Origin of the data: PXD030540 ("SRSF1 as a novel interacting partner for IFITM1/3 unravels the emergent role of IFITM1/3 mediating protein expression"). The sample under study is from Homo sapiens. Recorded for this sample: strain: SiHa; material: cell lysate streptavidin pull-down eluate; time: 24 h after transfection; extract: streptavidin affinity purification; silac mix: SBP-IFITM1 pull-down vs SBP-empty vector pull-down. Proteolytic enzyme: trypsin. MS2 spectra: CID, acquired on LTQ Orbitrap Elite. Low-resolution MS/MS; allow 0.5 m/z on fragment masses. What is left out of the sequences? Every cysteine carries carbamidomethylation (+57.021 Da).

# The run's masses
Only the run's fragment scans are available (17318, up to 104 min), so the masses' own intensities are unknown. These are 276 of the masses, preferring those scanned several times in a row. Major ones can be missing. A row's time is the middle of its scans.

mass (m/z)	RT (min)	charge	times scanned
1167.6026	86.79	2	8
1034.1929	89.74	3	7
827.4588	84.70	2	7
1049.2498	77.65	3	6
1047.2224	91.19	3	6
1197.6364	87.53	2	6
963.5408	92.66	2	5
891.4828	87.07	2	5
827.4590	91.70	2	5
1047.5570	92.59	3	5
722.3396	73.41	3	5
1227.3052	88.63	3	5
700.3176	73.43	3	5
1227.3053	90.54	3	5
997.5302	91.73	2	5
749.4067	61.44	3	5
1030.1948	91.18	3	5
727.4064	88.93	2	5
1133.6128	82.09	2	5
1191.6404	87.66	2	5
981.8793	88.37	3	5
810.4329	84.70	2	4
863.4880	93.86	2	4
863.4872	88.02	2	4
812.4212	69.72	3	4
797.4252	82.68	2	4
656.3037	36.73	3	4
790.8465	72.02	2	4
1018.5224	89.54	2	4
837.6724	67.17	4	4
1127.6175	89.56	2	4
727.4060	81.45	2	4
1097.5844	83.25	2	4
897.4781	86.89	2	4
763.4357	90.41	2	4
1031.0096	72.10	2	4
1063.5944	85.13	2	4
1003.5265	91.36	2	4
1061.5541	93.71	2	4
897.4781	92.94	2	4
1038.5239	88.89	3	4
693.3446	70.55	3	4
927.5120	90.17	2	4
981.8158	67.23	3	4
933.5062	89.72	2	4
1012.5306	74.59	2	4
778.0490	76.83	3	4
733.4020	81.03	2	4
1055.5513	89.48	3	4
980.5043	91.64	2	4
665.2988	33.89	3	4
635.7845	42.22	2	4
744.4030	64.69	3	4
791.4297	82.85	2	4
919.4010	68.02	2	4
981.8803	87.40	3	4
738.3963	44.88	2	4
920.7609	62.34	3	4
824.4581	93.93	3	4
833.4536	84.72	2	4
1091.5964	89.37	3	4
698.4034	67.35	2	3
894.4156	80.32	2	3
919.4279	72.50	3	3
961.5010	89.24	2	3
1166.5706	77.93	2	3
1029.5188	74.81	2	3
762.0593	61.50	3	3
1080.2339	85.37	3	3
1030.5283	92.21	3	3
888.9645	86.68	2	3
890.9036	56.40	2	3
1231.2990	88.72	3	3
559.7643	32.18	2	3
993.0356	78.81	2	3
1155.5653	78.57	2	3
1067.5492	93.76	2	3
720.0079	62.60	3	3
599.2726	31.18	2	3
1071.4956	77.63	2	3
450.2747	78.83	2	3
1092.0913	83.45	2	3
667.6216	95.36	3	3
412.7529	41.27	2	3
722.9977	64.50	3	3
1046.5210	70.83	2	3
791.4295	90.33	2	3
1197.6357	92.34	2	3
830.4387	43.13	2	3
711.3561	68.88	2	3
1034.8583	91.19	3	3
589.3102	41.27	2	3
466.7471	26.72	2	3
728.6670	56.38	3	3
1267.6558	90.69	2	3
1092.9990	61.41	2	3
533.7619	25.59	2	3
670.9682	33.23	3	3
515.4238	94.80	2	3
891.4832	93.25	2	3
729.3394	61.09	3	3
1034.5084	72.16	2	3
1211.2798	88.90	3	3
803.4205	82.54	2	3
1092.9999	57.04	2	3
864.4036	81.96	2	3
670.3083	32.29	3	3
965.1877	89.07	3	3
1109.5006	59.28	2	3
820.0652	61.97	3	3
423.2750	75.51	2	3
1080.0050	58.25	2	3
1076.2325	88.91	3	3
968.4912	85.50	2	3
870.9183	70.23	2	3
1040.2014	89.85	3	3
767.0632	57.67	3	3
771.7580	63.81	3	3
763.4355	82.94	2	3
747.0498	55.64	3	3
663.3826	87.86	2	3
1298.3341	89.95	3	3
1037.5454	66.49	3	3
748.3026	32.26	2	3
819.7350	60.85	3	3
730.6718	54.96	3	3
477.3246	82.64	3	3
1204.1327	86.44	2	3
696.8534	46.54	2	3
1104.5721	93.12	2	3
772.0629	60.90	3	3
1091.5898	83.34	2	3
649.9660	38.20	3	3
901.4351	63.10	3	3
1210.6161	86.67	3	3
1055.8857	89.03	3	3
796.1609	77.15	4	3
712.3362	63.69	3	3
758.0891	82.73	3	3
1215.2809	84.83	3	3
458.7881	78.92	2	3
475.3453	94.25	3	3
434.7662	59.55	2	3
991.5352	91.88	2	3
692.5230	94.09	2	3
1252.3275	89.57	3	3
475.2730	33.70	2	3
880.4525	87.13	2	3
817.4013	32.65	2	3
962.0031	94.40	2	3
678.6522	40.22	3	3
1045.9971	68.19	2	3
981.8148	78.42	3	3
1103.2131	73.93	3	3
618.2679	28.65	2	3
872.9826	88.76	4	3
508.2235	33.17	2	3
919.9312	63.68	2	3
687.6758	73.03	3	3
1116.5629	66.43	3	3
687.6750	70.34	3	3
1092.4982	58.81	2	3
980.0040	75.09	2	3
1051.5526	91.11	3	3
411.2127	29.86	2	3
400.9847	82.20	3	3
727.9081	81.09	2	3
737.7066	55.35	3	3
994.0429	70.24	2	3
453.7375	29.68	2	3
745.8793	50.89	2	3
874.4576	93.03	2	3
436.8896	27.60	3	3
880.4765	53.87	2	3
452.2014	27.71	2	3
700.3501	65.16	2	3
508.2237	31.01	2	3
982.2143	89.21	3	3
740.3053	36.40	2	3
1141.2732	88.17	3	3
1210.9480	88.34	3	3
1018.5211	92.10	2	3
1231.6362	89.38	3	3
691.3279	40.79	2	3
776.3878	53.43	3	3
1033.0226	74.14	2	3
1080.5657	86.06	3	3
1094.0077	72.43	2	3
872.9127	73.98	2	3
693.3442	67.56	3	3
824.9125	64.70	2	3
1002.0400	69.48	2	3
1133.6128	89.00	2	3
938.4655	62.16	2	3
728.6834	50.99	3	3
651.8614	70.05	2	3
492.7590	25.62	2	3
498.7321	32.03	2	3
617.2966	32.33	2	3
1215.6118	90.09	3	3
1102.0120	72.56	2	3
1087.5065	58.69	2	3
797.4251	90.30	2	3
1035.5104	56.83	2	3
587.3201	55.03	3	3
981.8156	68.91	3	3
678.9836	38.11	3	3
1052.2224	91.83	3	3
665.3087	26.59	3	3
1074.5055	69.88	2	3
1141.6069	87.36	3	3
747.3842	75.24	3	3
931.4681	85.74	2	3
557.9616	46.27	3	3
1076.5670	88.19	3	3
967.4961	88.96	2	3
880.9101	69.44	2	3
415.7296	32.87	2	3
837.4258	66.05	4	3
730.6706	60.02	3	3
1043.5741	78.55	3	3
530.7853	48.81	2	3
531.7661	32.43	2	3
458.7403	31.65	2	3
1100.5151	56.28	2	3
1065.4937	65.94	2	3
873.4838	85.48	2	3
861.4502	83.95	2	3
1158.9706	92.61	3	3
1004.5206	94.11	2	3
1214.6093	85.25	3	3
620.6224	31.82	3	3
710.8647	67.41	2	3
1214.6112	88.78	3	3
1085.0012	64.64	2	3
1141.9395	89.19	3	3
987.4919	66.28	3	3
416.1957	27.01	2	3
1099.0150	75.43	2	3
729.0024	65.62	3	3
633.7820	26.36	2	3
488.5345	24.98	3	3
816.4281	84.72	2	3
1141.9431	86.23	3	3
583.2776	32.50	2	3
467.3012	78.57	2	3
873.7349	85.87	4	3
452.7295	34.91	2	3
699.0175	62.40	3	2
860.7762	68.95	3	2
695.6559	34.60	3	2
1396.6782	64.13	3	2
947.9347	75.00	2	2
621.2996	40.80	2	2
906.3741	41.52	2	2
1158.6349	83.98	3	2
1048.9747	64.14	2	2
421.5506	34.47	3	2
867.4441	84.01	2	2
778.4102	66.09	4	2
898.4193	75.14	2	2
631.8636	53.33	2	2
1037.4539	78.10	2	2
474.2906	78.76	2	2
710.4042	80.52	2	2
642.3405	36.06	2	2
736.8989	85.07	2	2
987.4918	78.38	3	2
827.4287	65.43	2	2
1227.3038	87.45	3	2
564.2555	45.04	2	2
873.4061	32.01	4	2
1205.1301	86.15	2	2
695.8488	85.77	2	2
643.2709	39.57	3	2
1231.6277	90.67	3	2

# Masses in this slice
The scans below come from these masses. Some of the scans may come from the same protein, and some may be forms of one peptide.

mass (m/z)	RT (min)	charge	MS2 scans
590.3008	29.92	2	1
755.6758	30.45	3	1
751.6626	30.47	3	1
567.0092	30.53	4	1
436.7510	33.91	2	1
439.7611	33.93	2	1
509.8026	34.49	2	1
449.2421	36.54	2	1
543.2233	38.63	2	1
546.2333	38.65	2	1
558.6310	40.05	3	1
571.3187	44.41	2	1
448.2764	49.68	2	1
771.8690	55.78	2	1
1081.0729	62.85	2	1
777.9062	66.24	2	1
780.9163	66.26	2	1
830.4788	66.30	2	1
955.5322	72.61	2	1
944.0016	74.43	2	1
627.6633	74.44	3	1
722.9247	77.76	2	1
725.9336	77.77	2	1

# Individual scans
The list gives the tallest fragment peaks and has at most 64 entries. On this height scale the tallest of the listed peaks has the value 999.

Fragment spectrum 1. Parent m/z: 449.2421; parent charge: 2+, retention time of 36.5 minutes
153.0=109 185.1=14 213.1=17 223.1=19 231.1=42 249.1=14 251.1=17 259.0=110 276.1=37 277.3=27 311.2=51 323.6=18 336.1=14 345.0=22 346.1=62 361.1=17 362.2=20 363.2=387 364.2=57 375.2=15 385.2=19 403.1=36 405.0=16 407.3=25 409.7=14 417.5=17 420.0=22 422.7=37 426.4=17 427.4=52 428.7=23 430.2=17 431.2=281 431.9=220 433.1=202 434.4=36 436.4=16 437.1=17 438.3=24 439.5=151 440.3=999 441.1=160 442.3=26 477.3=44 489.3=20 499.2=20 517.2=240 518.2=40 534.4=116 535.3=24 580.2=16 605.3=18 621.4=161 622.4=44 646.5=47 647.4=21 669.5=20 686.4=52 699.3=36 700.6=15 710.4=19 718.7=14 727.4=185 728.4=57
Peptide matches:
#1 EFSGNPIK(+6.02) | 0.99
From: RNA-binding protein FUS (FUS, P35637)
Peak annotations: 153.0 y1+; 259.0 b2-H2O+; 311.2 y6++; 346.1 b3-H2O+; 363.2 y3+; 364.2 b3+; 403.1 b4-H2O+; 440.3 precursor-H2O++; 477.3 y4+; 517.2 b5-H2O+; 534.4 y5+; 621.4 y6+; 622.4 y6+ 13C; 727.4 b7-H2O+

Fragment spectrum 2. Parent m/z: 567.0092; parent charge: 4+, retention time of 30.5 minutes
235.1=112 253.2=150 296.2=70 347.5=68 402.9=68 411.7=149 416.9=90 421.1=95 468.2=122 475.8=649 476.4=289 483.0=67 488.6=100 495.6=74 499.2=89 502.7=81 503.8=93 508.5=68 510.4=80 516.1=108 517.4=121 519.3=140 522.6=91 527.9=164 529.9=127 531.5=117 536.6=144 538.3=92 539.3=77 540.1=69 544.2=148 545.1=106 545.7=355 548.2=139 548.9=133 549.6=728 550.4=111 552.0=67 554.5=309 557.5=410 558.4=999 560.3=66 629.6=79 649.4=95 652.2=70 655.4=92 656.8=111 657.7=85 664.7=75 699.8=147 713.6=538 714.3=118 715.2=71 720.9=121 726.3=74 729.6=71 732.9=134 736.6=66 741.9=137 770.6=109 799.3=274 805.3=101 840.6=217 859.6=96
Peptide matches:
#1 APK(+6.02)PDGPGGGPGGSHMGGNYGDDR(+6.02) | 0.99
From: RNA-binding protein FUS (FUS, P35637)
Peak annotations: 296.2 y2+; 468.2 y4+; 545.7 b19+++; 554.5 b6-H2O+; 629.6 b15-H2O++; 713.6 y14++; 741.9 y15++; 770.6 y16++; 799.3 y17++; 840.6 b10+; 859.6 y8+

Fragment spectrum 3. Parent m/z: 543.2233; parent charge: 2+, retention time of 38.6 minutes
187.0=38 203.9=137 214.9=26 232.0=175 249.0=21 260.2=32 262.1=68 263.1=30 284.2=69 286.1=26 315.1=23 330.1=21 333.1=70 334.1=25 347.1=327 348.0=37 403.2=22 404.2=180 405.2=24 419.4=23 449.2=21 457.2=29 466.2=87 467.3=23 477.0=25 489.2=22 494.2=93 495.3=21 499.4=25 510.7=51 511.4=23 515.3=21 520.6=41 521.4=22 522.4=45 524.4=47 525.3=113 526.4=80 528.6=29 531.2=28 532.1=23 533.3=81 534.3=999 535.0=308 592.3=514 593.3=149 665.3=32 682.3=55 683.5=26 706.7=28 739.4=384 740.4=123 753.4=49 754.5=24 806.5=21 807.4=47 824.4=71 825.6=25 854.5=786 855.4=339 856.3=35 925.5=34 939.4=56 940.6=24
Peptide matches:
#1 CADFGMAADK | 0.99
From: Propionyl-CoA carboxylase beta chain, mitochondrial (PCCB, P05166)
Peak annotations: 203.9 a2+; 232.0 b2+; 262.1 y2+; 333.1 y3+; 347.1 b3+; 404.2 y4+; 405.2 y4+ 13C; 466.2 a4+; 494.2 b4+; 495.3 b4+ 13C; 533.3 b5-H2O+; 534.3 precursor-H2O++; 592.3 y6+; 593.3 y6+ 13C; 682.3 b6+; 683.5 b6+ 13C; 739.4 y7+; 740.4 y7+ 13C; 753.4 b7+; 754.5 b7+ 13C; 824.4 b8+; 854.5 y8+; 855.4 y8+ 13C; 925.5 y9+; 939.4 b9+

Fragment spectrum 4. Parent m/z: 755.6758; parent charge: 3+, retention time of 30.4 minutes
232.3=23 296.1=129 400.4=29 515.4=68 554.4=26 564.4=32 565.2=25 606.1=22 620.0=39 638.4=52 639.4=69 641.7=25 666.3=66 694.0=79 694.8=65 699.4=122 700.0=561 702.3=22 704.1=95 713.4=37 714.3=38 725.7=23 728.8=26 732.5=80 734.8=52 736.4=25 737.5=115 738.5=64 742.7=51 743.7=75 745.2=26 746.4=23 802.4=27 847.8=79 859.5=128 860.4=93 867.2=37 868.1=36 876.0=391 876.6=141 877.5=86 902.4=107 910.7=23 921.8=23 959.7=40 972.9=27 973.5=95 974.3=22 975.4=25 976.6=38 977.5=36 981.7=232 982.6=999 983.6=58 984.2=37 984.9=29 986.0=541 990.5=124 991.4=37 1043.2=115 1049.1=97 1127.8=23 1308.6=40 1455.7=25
The same neutral mass as scan 2, at another charge and at about the same time. Recurring here: that scan's y2+, y8+ and y14++.
Peptide matches:
#1 APK(+6.02)PDGPGGGPGGSHMGGNYGDDR(+6.02) | 0.99
From: RNA-binding protein FUS (FUS, P35637)
Peak annotations: 296.1 y2+; 400.4 b4+; 515.4 b5+; 554.4 b6-H2O+; 564.4 y10++; 638.4 b15++; 700.0 y22+++; 704.1 b16++; 713.4 y14++; 802.4 y7+; 859.5 y8+; 876.0 y19++; 981.7 y21++; 990.5 y9+; 991.4 y9+ 13C; 1043.2 b23++; 1049.1 y22++

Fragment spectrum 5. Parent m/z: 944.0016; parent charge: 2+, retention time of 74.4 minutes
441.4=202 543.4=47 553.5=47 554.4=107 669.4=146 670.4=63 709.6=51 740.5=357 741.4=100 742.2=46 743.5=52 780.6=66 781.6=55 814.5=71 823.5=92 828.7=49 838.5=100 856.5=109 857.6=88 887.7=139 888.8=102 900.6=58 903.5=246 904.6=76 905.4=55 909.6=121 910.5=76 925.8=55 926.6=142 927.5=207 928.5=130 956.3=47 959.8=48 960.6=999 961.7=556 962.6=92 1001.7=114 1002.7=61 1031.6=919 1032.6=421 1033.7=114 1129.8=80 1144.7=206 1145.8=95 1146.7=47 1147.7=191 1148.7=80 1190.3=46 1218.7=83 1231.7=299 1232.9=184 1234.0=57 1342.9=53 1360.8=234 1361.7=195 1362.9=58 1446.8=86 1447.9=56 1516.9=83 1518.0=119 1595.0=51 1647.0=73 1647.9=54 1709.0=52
Peptide matches:
#1 IQEGVESLAGYADIFLR(+6.02) | 0.99
From: Propionyl-CoA carboxylase beta chain, mitochondrial (PCCB, P05166)
Peak annotations: 441.4 y3+; 554.4 y4+; 669.4 y5+; 670.4 y5+ 13C; 740.5 y6+; 741.4 y6+ 13C; 743.5 b7+; 814.5 y15-H2O++; 823.5 y15++; 838.5 b8-H2O+; 856.5 b8+; 887.7 y16++; 903.5 y7+; 904.6 y7+ 13C; 909.6 b9-H2O+; 927.5 b9+; 928.5 b9+ 13C; 960.6 y8+; 961.7 y8+ 13C; 1031.6 y9+; 1032.6 y9+ 13C; 1144.7 y10+; 1145.8 y10+ 13C; 1147.7 b11+; 1148.7 b11+ 13C; 1218.7 b12+; 1231.7 y11+; 1232.9 y11+ 13C; 1342.9 y12-H2O+; 1360.8 y12+; 1361.7 y12+ 13C; 1446.8 b14+; 1447.9 b14+ 13C; 1516.9 y14+

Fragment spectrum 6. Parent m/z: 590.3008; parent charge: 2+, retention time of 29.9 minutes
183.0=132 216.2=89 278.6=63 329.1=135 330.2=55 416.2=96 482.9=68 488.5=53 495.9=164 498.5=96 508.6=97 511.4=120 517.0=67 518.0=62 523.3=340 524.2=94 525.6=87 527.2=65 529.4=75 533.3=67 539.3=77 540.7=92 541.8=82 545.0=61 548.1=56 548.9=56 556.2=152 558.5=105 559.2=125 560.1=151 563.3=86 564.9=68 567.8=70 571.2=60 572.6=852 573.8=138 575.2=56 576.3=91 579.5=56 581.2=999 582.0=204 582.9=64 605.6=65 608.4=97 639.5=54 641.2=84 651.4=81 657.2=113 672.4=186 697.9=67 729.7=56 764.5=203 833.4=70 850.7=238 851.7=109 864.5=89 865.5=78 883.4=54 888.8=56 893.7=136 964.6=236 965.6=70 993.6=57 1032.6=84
Peptide matches:
#1 NTAELQPESGK(+6.02) | 0.99
From: Protein phosphatase 1G (PPM1G, O15355)
Peak annotations: 216.2 b2+; 416.2 b4+; 482.9 y9++; 511.4 b5-H2O+; 523.3 y5+; 524.2 y5+ 13C; 529.4 b5+; 533.3 y10++; 581.2 precursor-H2O++; 639.5 b6-H2O+; 651.4 y6+; 657.2 b6+; 764.5 y7+; 883.4 b8+; 964.6 y9+; 965.6 y9+ 13C

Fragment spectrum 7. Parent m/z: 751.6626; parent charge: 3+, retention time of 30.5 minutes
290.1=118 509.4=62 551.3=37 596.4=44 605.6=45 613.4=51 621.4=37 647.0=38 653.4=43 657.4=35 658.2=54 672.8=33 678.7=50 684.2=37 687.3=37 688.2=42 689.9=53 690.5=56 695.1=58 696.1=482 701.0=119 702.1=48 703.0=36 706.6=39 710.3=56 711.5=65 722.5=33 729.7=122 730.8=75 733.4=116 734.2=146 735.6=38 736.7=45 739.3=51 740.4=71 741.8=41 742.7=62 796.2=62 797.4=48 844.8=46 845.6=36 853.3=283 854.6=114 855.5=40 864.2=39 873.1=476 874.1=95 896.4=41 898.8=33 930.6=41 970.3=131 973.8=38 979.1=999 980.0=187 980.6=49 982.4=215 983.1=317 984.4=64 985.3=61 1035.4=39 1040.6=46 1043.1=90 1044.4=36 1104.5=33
Peptide matches:
#1 APKPDGPGGGPGGSHMGGNYGDDR | 0.99
From: RNA-binding protein FUS (FUS, P35637)
Peak annotations: 290.1 y2+; 509.4 b5+; 696.1 y22+++; 701.0 b16++; 710.3 y14++; 729.7 b17++ or y15-H2O++; 739.3 y6+; 853.3 y8+; 873.1 y19++; 896.4 b20++; 930.6 y20++; 979.1 y21++; 982.4 b22++; 984.4 y9+; 1043.1 y22++

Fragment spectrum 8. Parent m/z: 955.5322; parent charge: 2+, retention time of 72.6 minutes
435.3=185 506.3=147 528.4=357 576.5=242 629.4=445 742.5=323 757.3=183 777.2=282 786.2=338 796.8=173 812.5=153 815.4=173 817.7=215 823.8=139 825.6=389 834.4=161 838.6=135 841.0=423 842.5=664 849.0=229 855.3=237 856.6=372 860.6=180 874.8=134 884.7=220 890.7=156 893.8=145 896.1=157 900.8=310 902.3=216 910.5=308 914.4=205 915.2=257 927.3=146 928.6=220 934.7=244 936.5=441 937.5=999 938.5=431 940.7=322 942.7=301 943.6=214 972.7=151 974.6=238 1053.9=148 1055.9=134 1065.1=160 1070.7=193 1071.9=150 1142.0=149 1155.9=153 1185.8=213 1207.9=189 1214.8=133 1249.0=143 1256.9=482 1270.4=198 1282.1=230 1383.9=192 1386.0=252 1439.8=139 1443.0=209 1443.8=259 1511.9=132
Peptide matches:
#1 LLLQGEADQSLLTFIDK(+6.02) | 0.99
From: DNA-dependent protein kinase catalytic subunit (PRKDC, P78527)
Peak annotations: 528.4 y4+; 629.4 y5+; 742.5 y6+; 786.2 y14++; 838.6 y7-NH3+; 842.5 y15++; 942.7 y8+; 943.6 y8+ 13C; 1070.7 y9+; 1071.9 y9+ 13C; 1185.8 y10+; 1256.9 y11+; 1386.0 y12+; 1443.0 y13+; 1511.9 b14-H2O+

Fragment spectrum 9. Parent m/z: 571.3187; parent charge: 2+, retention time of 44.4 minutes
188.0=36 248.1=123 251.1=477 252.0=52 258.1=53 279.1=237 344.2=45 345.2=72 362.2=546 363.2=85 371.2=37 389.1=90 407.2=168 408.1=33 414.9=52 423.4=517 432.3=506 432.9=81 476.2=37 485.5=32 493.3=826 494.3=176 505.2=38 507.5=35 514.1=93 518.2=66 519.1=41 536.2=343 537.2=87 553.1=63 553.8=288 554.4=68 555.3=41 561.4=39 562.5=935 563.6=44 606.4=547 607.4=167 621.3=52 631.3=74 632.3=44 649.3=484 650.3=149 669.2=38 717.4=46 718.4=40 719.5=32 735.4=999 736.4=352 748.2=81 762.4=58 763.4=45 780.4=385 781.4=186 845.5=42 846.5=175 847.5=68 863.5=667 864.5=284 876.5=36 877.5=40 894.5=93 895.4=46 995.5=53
Peptide matches:
#1 FMKFSRVAR | 0.55
Peak annotations: 251.1 a2+; 279.1 b2+; 345.2 y3+; 389.1 b3-H2O+; 407.2 b3+; 408.1 b3+ 13C; 432.3 y7++; 536.2 b4-H2O+; 554.4 b4+; 562.5 precursor-H2O++; 717.4 y6-H2O+; 735.4 y6+; 736.4 y6+ 13C; 780.4 b6-NH3+; 781.4 b6-NH3+ 13C; 845.5 y7-H2O+; 846.5 y7-NH3+; 847.5 y7-NH3+ 13C; 863.5 y7+; 864.5 y7+ 13C

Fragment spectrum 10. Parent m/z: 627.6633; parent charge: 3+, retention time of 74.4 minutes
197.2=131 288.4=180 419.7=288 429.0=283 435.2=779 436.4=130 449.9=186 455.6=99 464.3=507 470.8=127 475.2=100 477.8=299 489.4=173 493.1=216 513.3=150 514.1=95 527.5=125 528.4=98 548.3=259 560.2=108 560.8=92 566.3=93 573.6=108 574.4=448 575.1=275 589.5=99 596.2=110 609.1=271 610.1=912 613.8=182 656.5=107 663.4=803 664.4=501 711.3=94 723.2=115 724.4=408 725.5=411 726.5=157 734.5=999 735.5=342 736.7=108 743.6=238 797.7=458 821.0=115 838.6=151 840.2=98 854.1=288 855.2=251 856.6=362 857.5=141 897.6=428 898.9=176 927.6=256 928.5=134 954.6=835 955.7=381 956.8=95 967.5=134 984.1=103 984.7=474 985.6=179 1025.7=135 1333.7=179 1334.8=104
Against scan 5, this peptide measures about 6.02 Da lighter. Shared peaks include scan 5's b7+, b8+ and b9+. Moved by the same mass: scan 5's y3+ to 435.2, y4+ to 548.3, y5+ to 663.4, y6+ to 734.5, y7+ to 897.6.
Peptide matches:
#1 IQEGVESLAGYADIFLR | 0.99
From: Propionyl-CoA carboxylase beta chain, mitochondrial (PCCB, P05166)
Peak annotations: 288.4 y2+; 429.0 b8++; 435.2 y3+; 436.4 y3+ 13C; 464.3 b9++; 477.8 y8++; 493.1 b10++; 513.3 y9++; 527.5 b5+; 548.3 y4+; 574.4 b11++; 610.1 b12++; 656.5 b6+; 663.4 y5+; 724.4 b14++; 725.5 b7-H2O+; 726.5 b7-H2O+ 13C; 734.5 y6+; 735.5 y6+ 13C; 743.6 b7+; 797.7 b15++; 854.1 b16++; 856.6 b8+; 857.5 b8+ 13C; 897.6 y7+; 927.6 b9+; 928.5 b9+ 13C; 954.6 y8+; 955.7 y8+ 13C; 984.7 b10+; 985.6 b10+ 13C; 1025.7 y9+; 1333.7 b13+; 1334.8 b13+ 13C

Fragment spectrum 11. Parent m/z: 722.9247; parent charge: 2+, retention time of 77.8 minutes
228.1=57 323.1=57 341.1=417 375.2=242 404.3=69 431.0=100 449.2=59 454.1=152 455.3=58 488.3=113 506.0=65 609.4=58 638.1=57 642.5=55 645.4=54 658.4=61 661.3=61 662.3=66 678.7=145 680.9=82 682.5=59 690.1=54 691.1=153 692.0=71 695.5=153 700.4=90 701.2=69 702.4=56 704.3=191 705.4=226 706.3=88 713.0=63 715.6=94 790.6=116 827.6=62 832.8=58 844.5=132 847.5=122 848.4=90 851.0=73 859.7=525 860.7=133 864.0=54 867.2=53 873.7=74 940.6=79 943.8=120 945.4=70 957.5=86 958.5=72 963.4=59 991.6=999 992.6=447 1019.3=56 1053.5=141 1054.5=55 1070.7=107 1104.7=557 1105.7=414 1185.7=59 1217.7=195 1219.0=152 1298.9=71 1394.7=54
Peptide matches:
#1 NLLIFENLIDLK | 0.99
From: DNA-dependent protein kinase catalytic subunit (PRKDC, P78527)
Peak annotations: 228.1 b2+; 323.1 b3-H2O+; 341.1 b3+; 375.2 y3+; 488.3 y4+; 609.4 y10++; 715.6 y6+; 844.5 y7+ or b7+; 940.6 b8-NH3+; 957.5 b8+; 991.6 y8+; 992.6 y8+ 13C; 1070.7 b9+; 1104.7 y9+; 1105.7 y9+ 13C; 1185.7 b10+; 1217.7 y10+; 1298.9 b11+

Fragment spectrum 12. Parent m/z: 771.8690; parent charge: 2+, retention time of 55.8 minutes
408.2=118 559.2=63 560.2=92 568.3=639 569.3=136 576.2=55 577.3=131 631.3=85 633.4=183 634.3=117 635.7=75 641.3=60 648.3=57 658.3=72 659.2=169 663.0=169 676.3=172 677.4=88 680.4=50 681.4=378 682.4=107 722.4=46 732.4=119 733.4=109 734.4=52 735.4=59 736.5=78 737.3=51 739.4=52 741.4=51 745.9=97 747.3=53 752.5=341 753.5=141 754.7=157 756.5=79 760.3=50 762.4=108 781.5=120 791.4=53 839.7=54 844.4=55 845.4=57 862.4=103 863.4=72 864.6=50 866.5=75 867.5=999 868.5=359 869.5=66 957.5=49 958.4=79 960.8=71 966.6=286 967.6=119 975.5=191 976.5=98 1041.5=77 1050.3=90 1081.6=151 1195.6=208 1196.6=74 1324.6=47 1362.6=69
Peptide matches:
#1 AFENDVDALCNLR(+6.02) | 0.99
From: Propionyl-CoA carboxylase beta chain, mitochondrial (PCCB, P05166)
Peak annotations: 408.2 y3+; 559.2 b5-H2O+; 560.2 b5-NH3+; 568.3 y4+; 569.3 y4+ 13C; 577.3 b5+; 648.3 a6+; 658.3 b6-H2O+; 659.2 b6-NH3+; 663.0 y11++; 676.3 b6+; 677.4 b6+ 13C; 681.4 y5+; 682.4 y5+ 13C; 735.4 y6-NH3+; 736.5 y12++; 752.5 y6+; 753.5 y6+ 13C; 791.4 b7+; 844.4 b8-H2O+; 845.4 b8-NH3+; 862.4 b8+; 863.4 b8+ 13C; 867.5 y7+; 868.5 y7+ 13C; 957.5 b9-H2O+; 958.4 b9-NH3+; 966.6 y8+; 967.6 y8+ 13C; 975.5 b9+; 976.5 b9+ 13C; 1081.6 y9+; 1195.6 y10+; 1196.6 y10+ 13C; 1324.6 y11+; 1362.6 b12+

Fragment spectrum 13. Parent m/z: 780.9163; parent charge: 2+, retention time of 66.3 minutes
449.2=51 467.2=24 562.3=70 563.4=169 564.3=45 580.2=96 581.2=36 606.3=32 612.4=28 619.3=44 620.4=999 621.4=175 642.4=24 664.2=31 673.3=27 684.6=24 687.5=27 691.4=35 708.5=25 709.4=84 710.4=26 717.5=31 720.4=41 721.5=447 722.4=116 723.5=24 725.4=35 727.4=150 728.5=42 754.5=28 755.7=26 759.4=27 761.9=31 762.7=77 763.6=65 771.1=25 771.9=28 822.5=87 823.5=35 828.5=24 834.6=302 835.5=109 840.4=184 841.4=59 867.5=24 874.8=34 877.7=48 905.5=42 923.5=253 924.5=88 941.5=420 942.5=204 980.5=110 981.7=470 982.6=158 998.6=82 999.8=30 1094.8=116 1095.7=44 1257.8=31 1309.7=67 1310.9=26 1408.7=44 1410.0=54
Peptide matches:
#1 DTSYLFITGPDVVK(+6.02) | 0.99
From: Propionyl-CoA carboxylase beta chain, mitochondrial (PCCB, P05166)
Peak annotations: 449.2 b4-H2O+; 467.2 b4+; 562.3 b5-H2O+; 563.4 y5+; 564.3 y5+ 13C; 580.2 b5+; 581.2 b5+ 13C; 620.4 y6+; 621.4 y6+ 13C; 709.4 b6-H2O+; 710.4 b6-H2O+ 13C; 721.5 y7+; 722.4 y7+ 13C; 727.4 b6+; 728.5 b6+ 13C; 822.5 b7-H2O+; 823.5 b7-H2O+ 13C; 834.6 y8+; 835.5 y8+ 13C; 840.4 b7+; 841.4 b7+ 13C; 923.5 b8-H2O+; 924.5 b8-H2O+ 13C; 941.5 b8+; 942.5 b8+ 13C; 980.5 b9-H2O+; 981.7 y9+; 982.6 y9+ 13C; 998.6 b9+; 1094.8 y10+; 1257.8 y11+; 1309.7 b12+; 1310.9 b12+ 13C; 1408.7 b13+

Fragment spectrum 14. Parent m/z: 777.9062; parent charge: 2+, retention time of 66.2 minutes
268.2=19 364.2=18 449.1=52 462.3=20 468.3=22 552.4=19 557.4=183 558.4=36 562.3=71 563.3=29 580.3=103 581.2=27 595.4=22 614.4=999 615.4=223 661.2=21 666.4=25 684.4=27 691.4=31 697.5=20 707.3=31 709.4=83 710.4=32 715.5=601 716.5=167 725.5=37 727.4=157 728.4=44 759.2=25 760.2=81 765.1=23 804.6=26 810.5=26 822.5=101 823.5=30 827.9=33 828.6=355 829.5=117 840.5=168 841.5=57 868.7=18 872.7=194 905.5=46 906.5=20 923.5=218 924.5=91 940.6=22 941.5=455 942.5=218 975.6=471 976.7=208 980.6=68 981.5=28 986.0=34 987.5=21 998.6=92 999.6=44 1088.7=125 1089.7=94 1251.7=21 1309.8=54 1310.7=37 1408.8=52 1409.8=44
Compared with scan 13, the neutral mass is about 6.02 Da lighter. The peaks in common include that scan's b5+, b6+, b7+, b8+, b9+, b12+ and b13+. Shifted by that mass: scan 13's y5+ to 557.4, y6+ to 614.4, y7+ to 715.5, y8+ to 828.6, y9+ to 975.6.
Peptide matches:
#1 DTSYLFITGPDVVK | 0.99
From: Propionyl-CoA carboxylase beta chain, mitochondrial (PCCB, P05166)
Peak annotations: 449.1 b4-H2O+; 557.4 y5+; 558.4 y5+ 13C; 562.3 b5-H2O+; 580.3 b5+; 581.2 b5+ 13C; 614.4 y6+; 615.4 y6+ 13C; 697.5 y7-H2O+; 709.4 b6-H2O+; 715.5 y7+; 716.5 y7+ 13C; 727.4 b6+; 728.4 b6+ 13C; 810.5 y8-H2O+; 822.5 b7-H2O+; 823.5 b7-H2O+ 13C; 828.6 y8+; 829.5 y8+ 13C; 840.5 b7+; 841.5 b7+ 13C; 923.5 b8-H2O+; 924.5 b8-H2O+ 13C; 941.5 b8+; 942.5 b8+ 13C; 975.6 y9+; 976.7 y9+ 13C; 980.6 b9-H2O+; 998.6 b9+; 999.6 b9+ 13C; 1088.7 y10+; 1089.7 y10+ 13C; 1251.7 y11+; 1309.8 b12+; 1310.7 b12+ 13C; 1408.8 b13+; 1409.8 b13+ 13C

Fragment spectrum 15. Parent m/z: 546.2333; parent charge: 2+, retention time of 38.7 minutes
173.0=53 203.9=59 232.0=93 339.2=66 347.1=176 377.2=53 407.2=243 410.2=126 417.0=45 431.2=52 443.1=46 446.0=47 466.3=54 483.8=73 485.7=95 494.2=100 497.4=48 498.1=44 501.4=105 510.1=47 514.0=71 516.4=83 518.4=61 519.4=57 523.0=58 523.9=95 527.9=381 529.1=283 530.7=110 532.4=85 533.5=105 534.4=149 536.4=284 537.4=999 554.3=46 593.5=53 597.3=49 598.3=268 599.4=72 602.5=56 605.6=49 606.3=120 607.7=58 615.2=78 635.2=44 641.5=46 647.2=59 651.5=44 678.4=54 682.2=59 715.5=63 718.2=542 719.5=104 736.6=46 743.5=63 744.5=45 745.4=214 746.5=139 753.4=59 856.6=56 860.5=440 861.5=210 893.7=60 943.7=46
Compared with scan 3, the neutral mass is about 6.02 Da heavier. Shared peaks include scan 3's b2+, b3+, b4+, b6+ and b7+. Moved by the same mass: that scan's y3+ to 339.2, y4+ to 410.2, y6+ to 598.3, y7+ to 745.4, y8+ to 860.5.
Peptide matches:
#1 CADFGMAADK(+6.02) | 0.99
From: Propionyl-CoA carboxylase beta chain, mitochondrial (PCCB, P05166)
Peak annotations: 232.0 b2+; 339.2 y3+; 347.1 b3+; 410.2 y4+; 494.2 b4+; 537.4 precursor-H2O++; 598.3 y6+; 599.4 y6+ 13C; 682.2 b6+; 745.4 y7+; 753.4 b7+; 860.5 y8+; 861.5 y8+ 13C

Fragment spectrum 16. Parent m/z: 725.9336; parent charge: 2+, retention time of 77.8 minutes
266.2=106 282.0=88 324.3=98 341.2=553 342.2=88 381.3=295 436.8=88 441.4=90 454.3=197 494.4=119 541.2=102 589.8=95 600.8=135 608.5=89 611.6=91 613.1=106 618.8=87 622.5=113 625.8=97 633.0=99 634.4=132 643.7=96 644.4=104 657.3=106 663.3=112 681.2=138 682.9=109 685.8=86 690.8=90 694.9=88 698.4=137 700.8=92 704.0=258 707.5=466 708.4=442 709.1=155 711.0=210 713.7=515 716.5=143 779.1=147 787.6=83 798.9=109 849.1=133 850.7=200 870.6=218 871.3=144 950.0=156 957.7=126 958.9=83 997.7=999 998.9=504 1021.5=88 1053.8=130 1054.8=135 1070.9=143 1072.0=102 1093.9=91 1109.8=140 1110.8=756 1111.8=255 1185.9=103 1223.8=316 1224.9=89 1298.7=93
Against scan 11, the neutral mass is about 6.02 Da heavier. The peaks in common include that scan's b3+, b8+, b9+, b10+ and b11+. Shifted by that mass: scan 11's y3+ to 381.3, y4+ to 494.4, y8+ to 997.7, y9+ to 1110.8, y10+ to 1223.8.
Peptide matches:
#1 NLLIFENLIDLK(+6.02) | 0.99
From: DNA-dependent protein kinase catalytic subunit (PRKDC, P78527)
Peak annotations: 266.2 y2+; 324.3 b3-NH3+; 341.2 b3+; 381.3 y3+; 454.3 b4+; 494.4 y4+; 850.7 y7+; 957.7 b8+; 958.9 b8+ 13C; 997.7 y8+; 998.9 y8+ 13C; 1070.9 b9+; 1072.0 b9+ 13C; 1110.8 y9+; 1111.8 y9+ 13C; 1185.9 b10+; 1223.8 y10+; 1224.9 y10+ 13C; 1298.7 b11+

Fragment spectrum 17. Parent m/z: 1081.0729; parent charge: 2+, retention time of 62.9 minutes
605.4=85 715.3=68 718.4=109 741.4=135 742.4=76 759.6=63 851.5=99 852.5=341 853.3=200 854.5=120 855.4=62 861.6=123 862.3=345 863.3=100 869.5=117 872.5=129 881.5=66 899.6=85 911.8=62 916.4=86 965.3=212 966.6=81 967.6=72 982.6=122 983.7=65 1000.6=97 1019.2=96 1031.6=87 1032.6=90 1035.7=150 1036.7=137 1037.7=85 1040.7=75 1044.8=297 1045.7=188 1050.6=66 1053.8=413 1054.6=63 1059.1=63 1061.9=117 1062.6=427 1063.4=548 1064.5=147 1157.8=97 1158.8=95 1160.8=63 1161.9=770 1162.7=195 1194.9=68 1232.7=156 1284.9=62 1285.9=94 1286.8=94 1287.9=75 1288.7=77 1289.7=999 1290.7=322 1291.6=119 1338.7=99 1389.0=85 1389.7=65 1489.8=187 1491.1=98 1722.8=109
Peptide matches:
#1 IMDQAITVGAPVIGLNDSGGAR(+6.02) | 0.90
From: Propionyl-CoA carboxylase beta chain, mitochondrial (PCCB, P05166)
Peak annotations: 852.5 y9+; 872.5 b8+; 965.3 y10+; 982.6 b10-H2O+; 983.7 b10-H2O+ 13C; 1000.6 b10+; 1161.9 y12+; 1162.7 y12+ 13C; 1232.7 y13+; 1289.7 y14+; 1290.7 y14+ 13C; 1389.0 y15+; 1489.8 y16+

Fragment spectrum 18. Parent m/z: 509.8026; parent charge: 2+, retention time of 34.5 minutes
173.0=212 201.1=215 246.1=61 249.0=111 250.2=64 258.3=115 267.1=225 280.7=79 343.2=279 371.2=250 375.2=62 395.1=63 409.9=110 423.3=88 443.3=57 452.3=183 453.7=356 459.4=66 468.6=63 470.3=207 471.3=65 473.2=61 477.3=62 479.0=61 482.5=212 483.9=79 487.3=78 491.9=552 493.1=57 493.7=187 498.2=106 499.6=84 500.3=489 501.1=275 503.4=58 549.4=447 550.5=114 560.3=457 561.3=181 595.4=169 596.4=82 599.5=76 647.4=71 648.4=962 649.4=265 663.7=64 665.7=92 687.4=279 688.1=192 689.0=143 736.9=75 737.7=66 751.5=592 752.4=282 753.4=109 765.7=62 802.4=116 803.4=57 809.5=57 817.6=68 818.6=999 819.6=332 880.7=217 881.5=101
Peptide matches:
#1 TVGIVGNQPK(+6.02) | 0.99
From: Propionyl-CoA carboxylase beta chain, mitochondrial (PCCB, P05166)
Peak annotations: 173.0 a2+; 201.1 b2+; 258.3 b3+; 343.2 a4+; 371.2 b4+; 409.9 y8++; 452.3 b5-H2O+; 459.4 y9++; 470.3 b5+; 471.3 b5+ 13C; 549.4 y5+; 550.5 y5+ 13C; 648.4 y6+; 649.4 y6+ 13C; 751.5 b8-H2O+; 818.6 y8+; 819.6 y8+ 13C

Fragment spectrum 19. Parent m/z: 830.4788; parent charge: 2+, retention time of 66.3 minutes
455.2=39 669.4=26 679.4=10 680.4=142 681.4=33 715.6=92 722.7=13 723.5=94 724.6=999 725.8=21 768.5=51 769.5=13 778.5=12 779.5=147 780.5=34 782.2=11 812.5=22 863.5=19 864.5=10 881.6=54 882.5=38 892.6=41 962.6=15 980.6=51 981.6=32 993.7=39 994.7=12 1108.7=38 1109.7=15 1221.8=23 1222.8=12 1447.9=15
Peptide matches:
#1 LVPELDTIVPLESTK(+6.02) | 0.99
From: Propionyl-CoA carboxylase beta chain, mitochondrial (PCCB, P05166)
Peak annotations: 680.4 y6+; 681.4 y6+ 13C; 715.6 y13-H2O++; 724.6 y13++; 768.5 b7+; 769.5 b7+ 13C; 779.5 y7+; 780.5 y7+ 13C; 863.5 b8-H2O+; 864.5 b8-H2O+ 13C; 881.6 b8+; 882.5 b8+ 13C; 892.6 y8+; 962.6 b9-H2O+; 980.6 b9+; 981.6 b9+ 13C; 993.7 y9+; 994.7 y9+ 13C; 1108.7 y10+; 1109.7 y10+ 13C; 1221.8 y11+; 1222.8 y11+ 13C

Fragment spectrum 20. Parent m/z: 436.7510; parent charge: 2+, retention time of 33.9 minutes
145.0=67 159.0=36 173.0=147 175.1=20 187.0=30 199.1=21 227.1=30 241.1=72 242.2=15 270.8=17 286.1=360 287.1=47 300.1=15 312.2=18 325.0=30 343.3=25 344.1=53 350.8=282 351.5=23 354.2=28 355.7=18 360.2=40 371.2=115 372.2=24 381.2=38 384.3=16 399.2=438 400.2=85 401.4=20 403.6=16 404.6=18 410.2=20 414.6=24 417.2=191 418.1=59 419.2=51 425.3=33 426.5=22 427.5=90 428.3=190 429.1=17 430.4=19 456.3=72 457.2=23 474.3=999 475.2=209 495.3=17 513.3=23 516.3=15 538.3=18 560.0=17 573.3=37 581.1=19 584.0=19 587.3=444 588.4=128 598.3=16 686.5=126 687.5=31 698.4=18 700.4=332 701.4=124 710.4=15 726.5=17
Peptide matches:
#1 TALLGGGQR | 0.99
From: Propionyl-CoA carboxylase beta chain, mitochondrial (PCCB, P05166)
Peak annotations: 173.0 b2+; 175.1 y1+; 286.1 b3+; 350.8 y7++; 360.2 y3+; 371.2 a4+; 381.2 b4-H2O+; 399.2 b4+; 417.2 y4+; 418.1 y4+ 13C; 427.5 precursor-H2O++; 456.3 b5+; 474.3 y5+; 475.2 y5+ 13C; 513.3 b6+; 587.3 y6+; 588.4 y6+ 13C; 700.4 y7+; 701.4 y7+ 13C

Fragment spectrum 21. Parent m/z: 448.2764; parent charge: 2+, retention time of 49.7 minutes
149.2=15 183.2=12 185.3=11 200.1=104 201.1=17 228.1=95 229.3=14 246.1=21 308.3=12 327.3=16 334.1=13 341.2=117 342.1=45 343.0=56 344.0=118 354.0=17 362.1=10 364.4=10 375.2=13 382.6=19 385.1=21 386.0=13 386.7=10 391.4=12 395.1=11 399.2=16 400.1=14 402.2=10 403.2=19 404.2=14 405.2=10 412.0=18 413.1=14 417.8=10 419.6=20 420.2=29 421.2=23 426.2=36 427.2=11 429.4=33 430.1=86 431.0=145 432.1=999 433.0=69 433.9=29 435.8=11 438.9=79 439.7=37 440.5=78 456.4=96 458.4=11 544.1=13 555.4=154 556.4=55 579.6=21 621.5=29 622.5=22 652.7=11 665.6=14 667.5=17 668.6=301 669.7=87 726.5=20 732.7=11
Peptide matches:
#1 NIIVGFAR(+6.02) | 0.99
From: Propionyl-CoA carboxylase beta chain, mitochondrial (PCCB, P05166)
Peak annotations: 200.1 a2+; 228.1 b2+; 341.2 b3+; 440.5 b4+; 456.4 y4+; 555.4 y5+; 556.4 y5+ 13C; 668.6 y6+; 669.7 y6+ 13C

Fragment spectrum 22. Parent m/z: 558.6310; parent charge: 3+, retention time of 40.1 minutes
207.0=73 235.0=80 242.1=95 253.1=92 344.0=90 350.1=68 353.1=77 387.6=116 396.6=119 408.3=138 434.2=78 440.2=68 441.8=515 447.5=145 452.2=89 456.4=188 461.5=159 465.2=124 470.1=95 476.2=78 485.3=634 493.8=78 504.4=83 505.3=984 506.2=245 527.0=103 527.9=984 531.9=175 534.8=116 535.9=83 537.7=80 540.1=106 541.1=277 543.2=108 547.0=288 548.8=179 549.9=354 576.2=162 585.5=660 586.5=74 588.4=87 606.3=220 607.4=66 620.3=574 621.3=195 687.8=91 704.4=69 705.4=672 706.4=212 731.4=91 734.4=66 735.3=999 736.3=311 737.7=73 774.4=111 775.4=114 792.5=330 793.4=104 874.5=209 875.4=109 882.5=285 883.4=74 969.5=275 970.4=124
Peptide matches:
#1 LK(+6.02)GEATVSFDDPPSAK(+6.02) | 0.99
From: RNA-binding protein FUS (FUS, P35637)
Peak annotations: 207.0 y2-NH3+; 253.1 b5++ or y5++; 353.1 b7++; 408.3 y4+; 434.2 b4+; 441.8 y8++; 461.5 b9-H2O++; 476.2 y9-H2O++; 485.3 y9++; 505.3 y5+ or b5+; 527.9 b10++; 534.8 y10++; 585.5 y11++ or b11++; 588.4 b6-H2O+; 606.3 b6+; 607.4 b6+ 13C; 620.3 y6+; 621.3 y6+ 13C; 705.4 b7+; 706.4 b7+ 13C; 735.3 y7+; 736.3 y7+ 13C; 792.5 b8+; 793.4 b8+ 13C; 882.5 y8+; 883.4 y8+ 13C; 969.5 y9+; 970.4 y9+ 13C

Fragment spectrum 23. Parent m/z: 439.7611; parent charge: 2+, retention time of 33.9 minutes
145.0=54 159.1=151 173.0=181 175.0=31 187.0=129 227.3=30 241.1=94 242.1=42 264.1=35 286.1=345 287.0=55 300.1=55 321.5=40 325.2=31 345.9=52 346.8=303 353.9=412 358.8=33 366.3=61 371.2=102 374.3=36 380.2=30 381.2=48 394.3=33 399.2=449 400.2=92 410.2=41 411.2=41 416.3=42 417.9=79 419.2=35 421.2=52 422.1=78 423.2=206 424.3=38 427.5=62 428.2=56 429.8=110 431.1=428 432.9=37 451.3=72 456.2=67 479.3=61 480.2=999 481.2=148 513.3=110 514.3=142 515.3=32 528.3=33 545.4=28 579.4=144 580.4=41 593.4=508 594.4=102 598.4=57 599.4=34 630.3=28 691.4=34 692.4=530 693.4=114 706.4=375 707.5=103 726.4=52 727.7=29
Compared with scan 20, the neutral mass is about 6.02 Da heavier. Recurring here: scan 20's b2+, b3+, b4+, b5+ and b6+. Moved by the same mass: scan 20's y3+ to 366.3, y4+ to 423.2, y5+ to 480.2, y6+ to 593.4, y7+ to 706.4.
Peptide matches:
#1 TALLGGGQR(+6.02) | 0.99
From: Propionyl-CoA carboxylase beta chain, mitochondrial (PCCB, P05166)
Peak annotations: 145.0 a2+; 173.0 b2+; 241.1 y5++; 286.1 b3+; 353.9 y7++; 366.3 y3+; 371.2 a4+; 381.2 b4-H2O+; 399.2 b4+; 400.2 b4+ 13C; 423.2 y4+; 424.3 y4+ 13C; 428.2 a5+; 431.1 precursor-H2O++; 456.2 b5+; 480.2 y5+; 481.2 y5+ 13C; 513.3 b6+; 593.4 y6+; 594.4 y6+ 13C; 706.4 y7+; 707.5 y7+ 13C

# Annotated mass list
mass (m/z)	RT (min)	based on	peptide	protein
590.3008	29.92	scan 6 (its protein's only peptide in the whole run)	NTAELQPESGK(+6.02)	PPM1G (rests on one peptide)
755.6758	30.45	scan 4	APK(+6.02)PDGPGGGPGGSHMGGNYGDDR(+6.02)	FUS
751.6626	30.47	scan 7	APKPDGPGGGPGGSHMGGNYGDDR	FUS
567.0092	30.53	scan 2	APK(+6.02)PDGPGGGPGGSHMGGNYGDDR(+6.02)	FUS
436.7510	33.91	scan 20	TALLGGGQR	PCCB
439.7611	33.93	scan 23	TALLGGGQR(+6.02)	PCCB
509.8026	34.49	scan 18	TVGIVGNQPK(+6.02)	PCCB
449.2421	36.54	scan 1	EFSGNPIK(+6.02)	FUS
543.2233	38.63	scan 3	CADFGMAADK	PCCB
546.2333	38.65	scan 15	CADFGMAADK(+6.02)	PCCB
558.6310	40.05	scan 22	LK(+6.02)GEATVSFDDPPSAK(+6.02)	FUS
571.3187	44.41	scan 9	FMKFSRVAR (uncertain)	-
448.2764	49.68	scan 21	NIIVGFAR(+6.02)	PCCB
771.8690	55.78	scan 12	AFENDVDALCNLR(+6.02)	PCCB
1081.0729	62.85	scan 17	IMDQAITVGAPVIGLNDSGGAR(+6.02)	PCCB
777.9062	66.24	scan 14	DTSYLFITGPDVVK	PCCB
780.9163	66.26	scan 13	DTSYLFITGPDVVK(+6.02)	PCCB
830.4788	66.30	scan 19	LVPELDTIVPLESTK(+6.02)	PCCB
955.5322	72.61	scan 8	LLLQGEADQSLLTFIDK(+6.02)	PRKDC
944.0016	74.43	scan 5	IQEGVESLAGYADIFLR(+6.02)	PCCB
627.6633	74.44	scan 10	IQEGVESLAGYADIFLR	PCCB
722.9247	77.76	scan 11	NLLIFENLIDLK	PRKDC
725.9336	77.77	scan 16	NLLIFENLIDLK(+6.02)	PRKDC

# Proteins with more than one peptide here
- Scans 1, 2, 4, 7 and 22: 3 peptides of RNA-binding protein FUS (FUS, P35637). These scans cover residues 333-348, 358-365 and 449-472 of its 526 residues.
- Scans 3, 5, 10, 12, 13, 14, 15, 17, 18, 19, 20, 21 and 23: 9 peptides of Propionyl-CoA carboxylase beta chain, mitochondrial (PCCB, P05166). These scans cover residues 45-53, 90-99, 144-182, 219-232, 260-272, 298-312, 339-346 and 351-360 of its 539 residues.
- Scans 8, 11 and 16: 2 peptides of DNA-dependent protein kinase catalytic subunit (PRKDC, P78527). These scans cover residues 1974-1985 and 3051-3067 of its 4128 residues.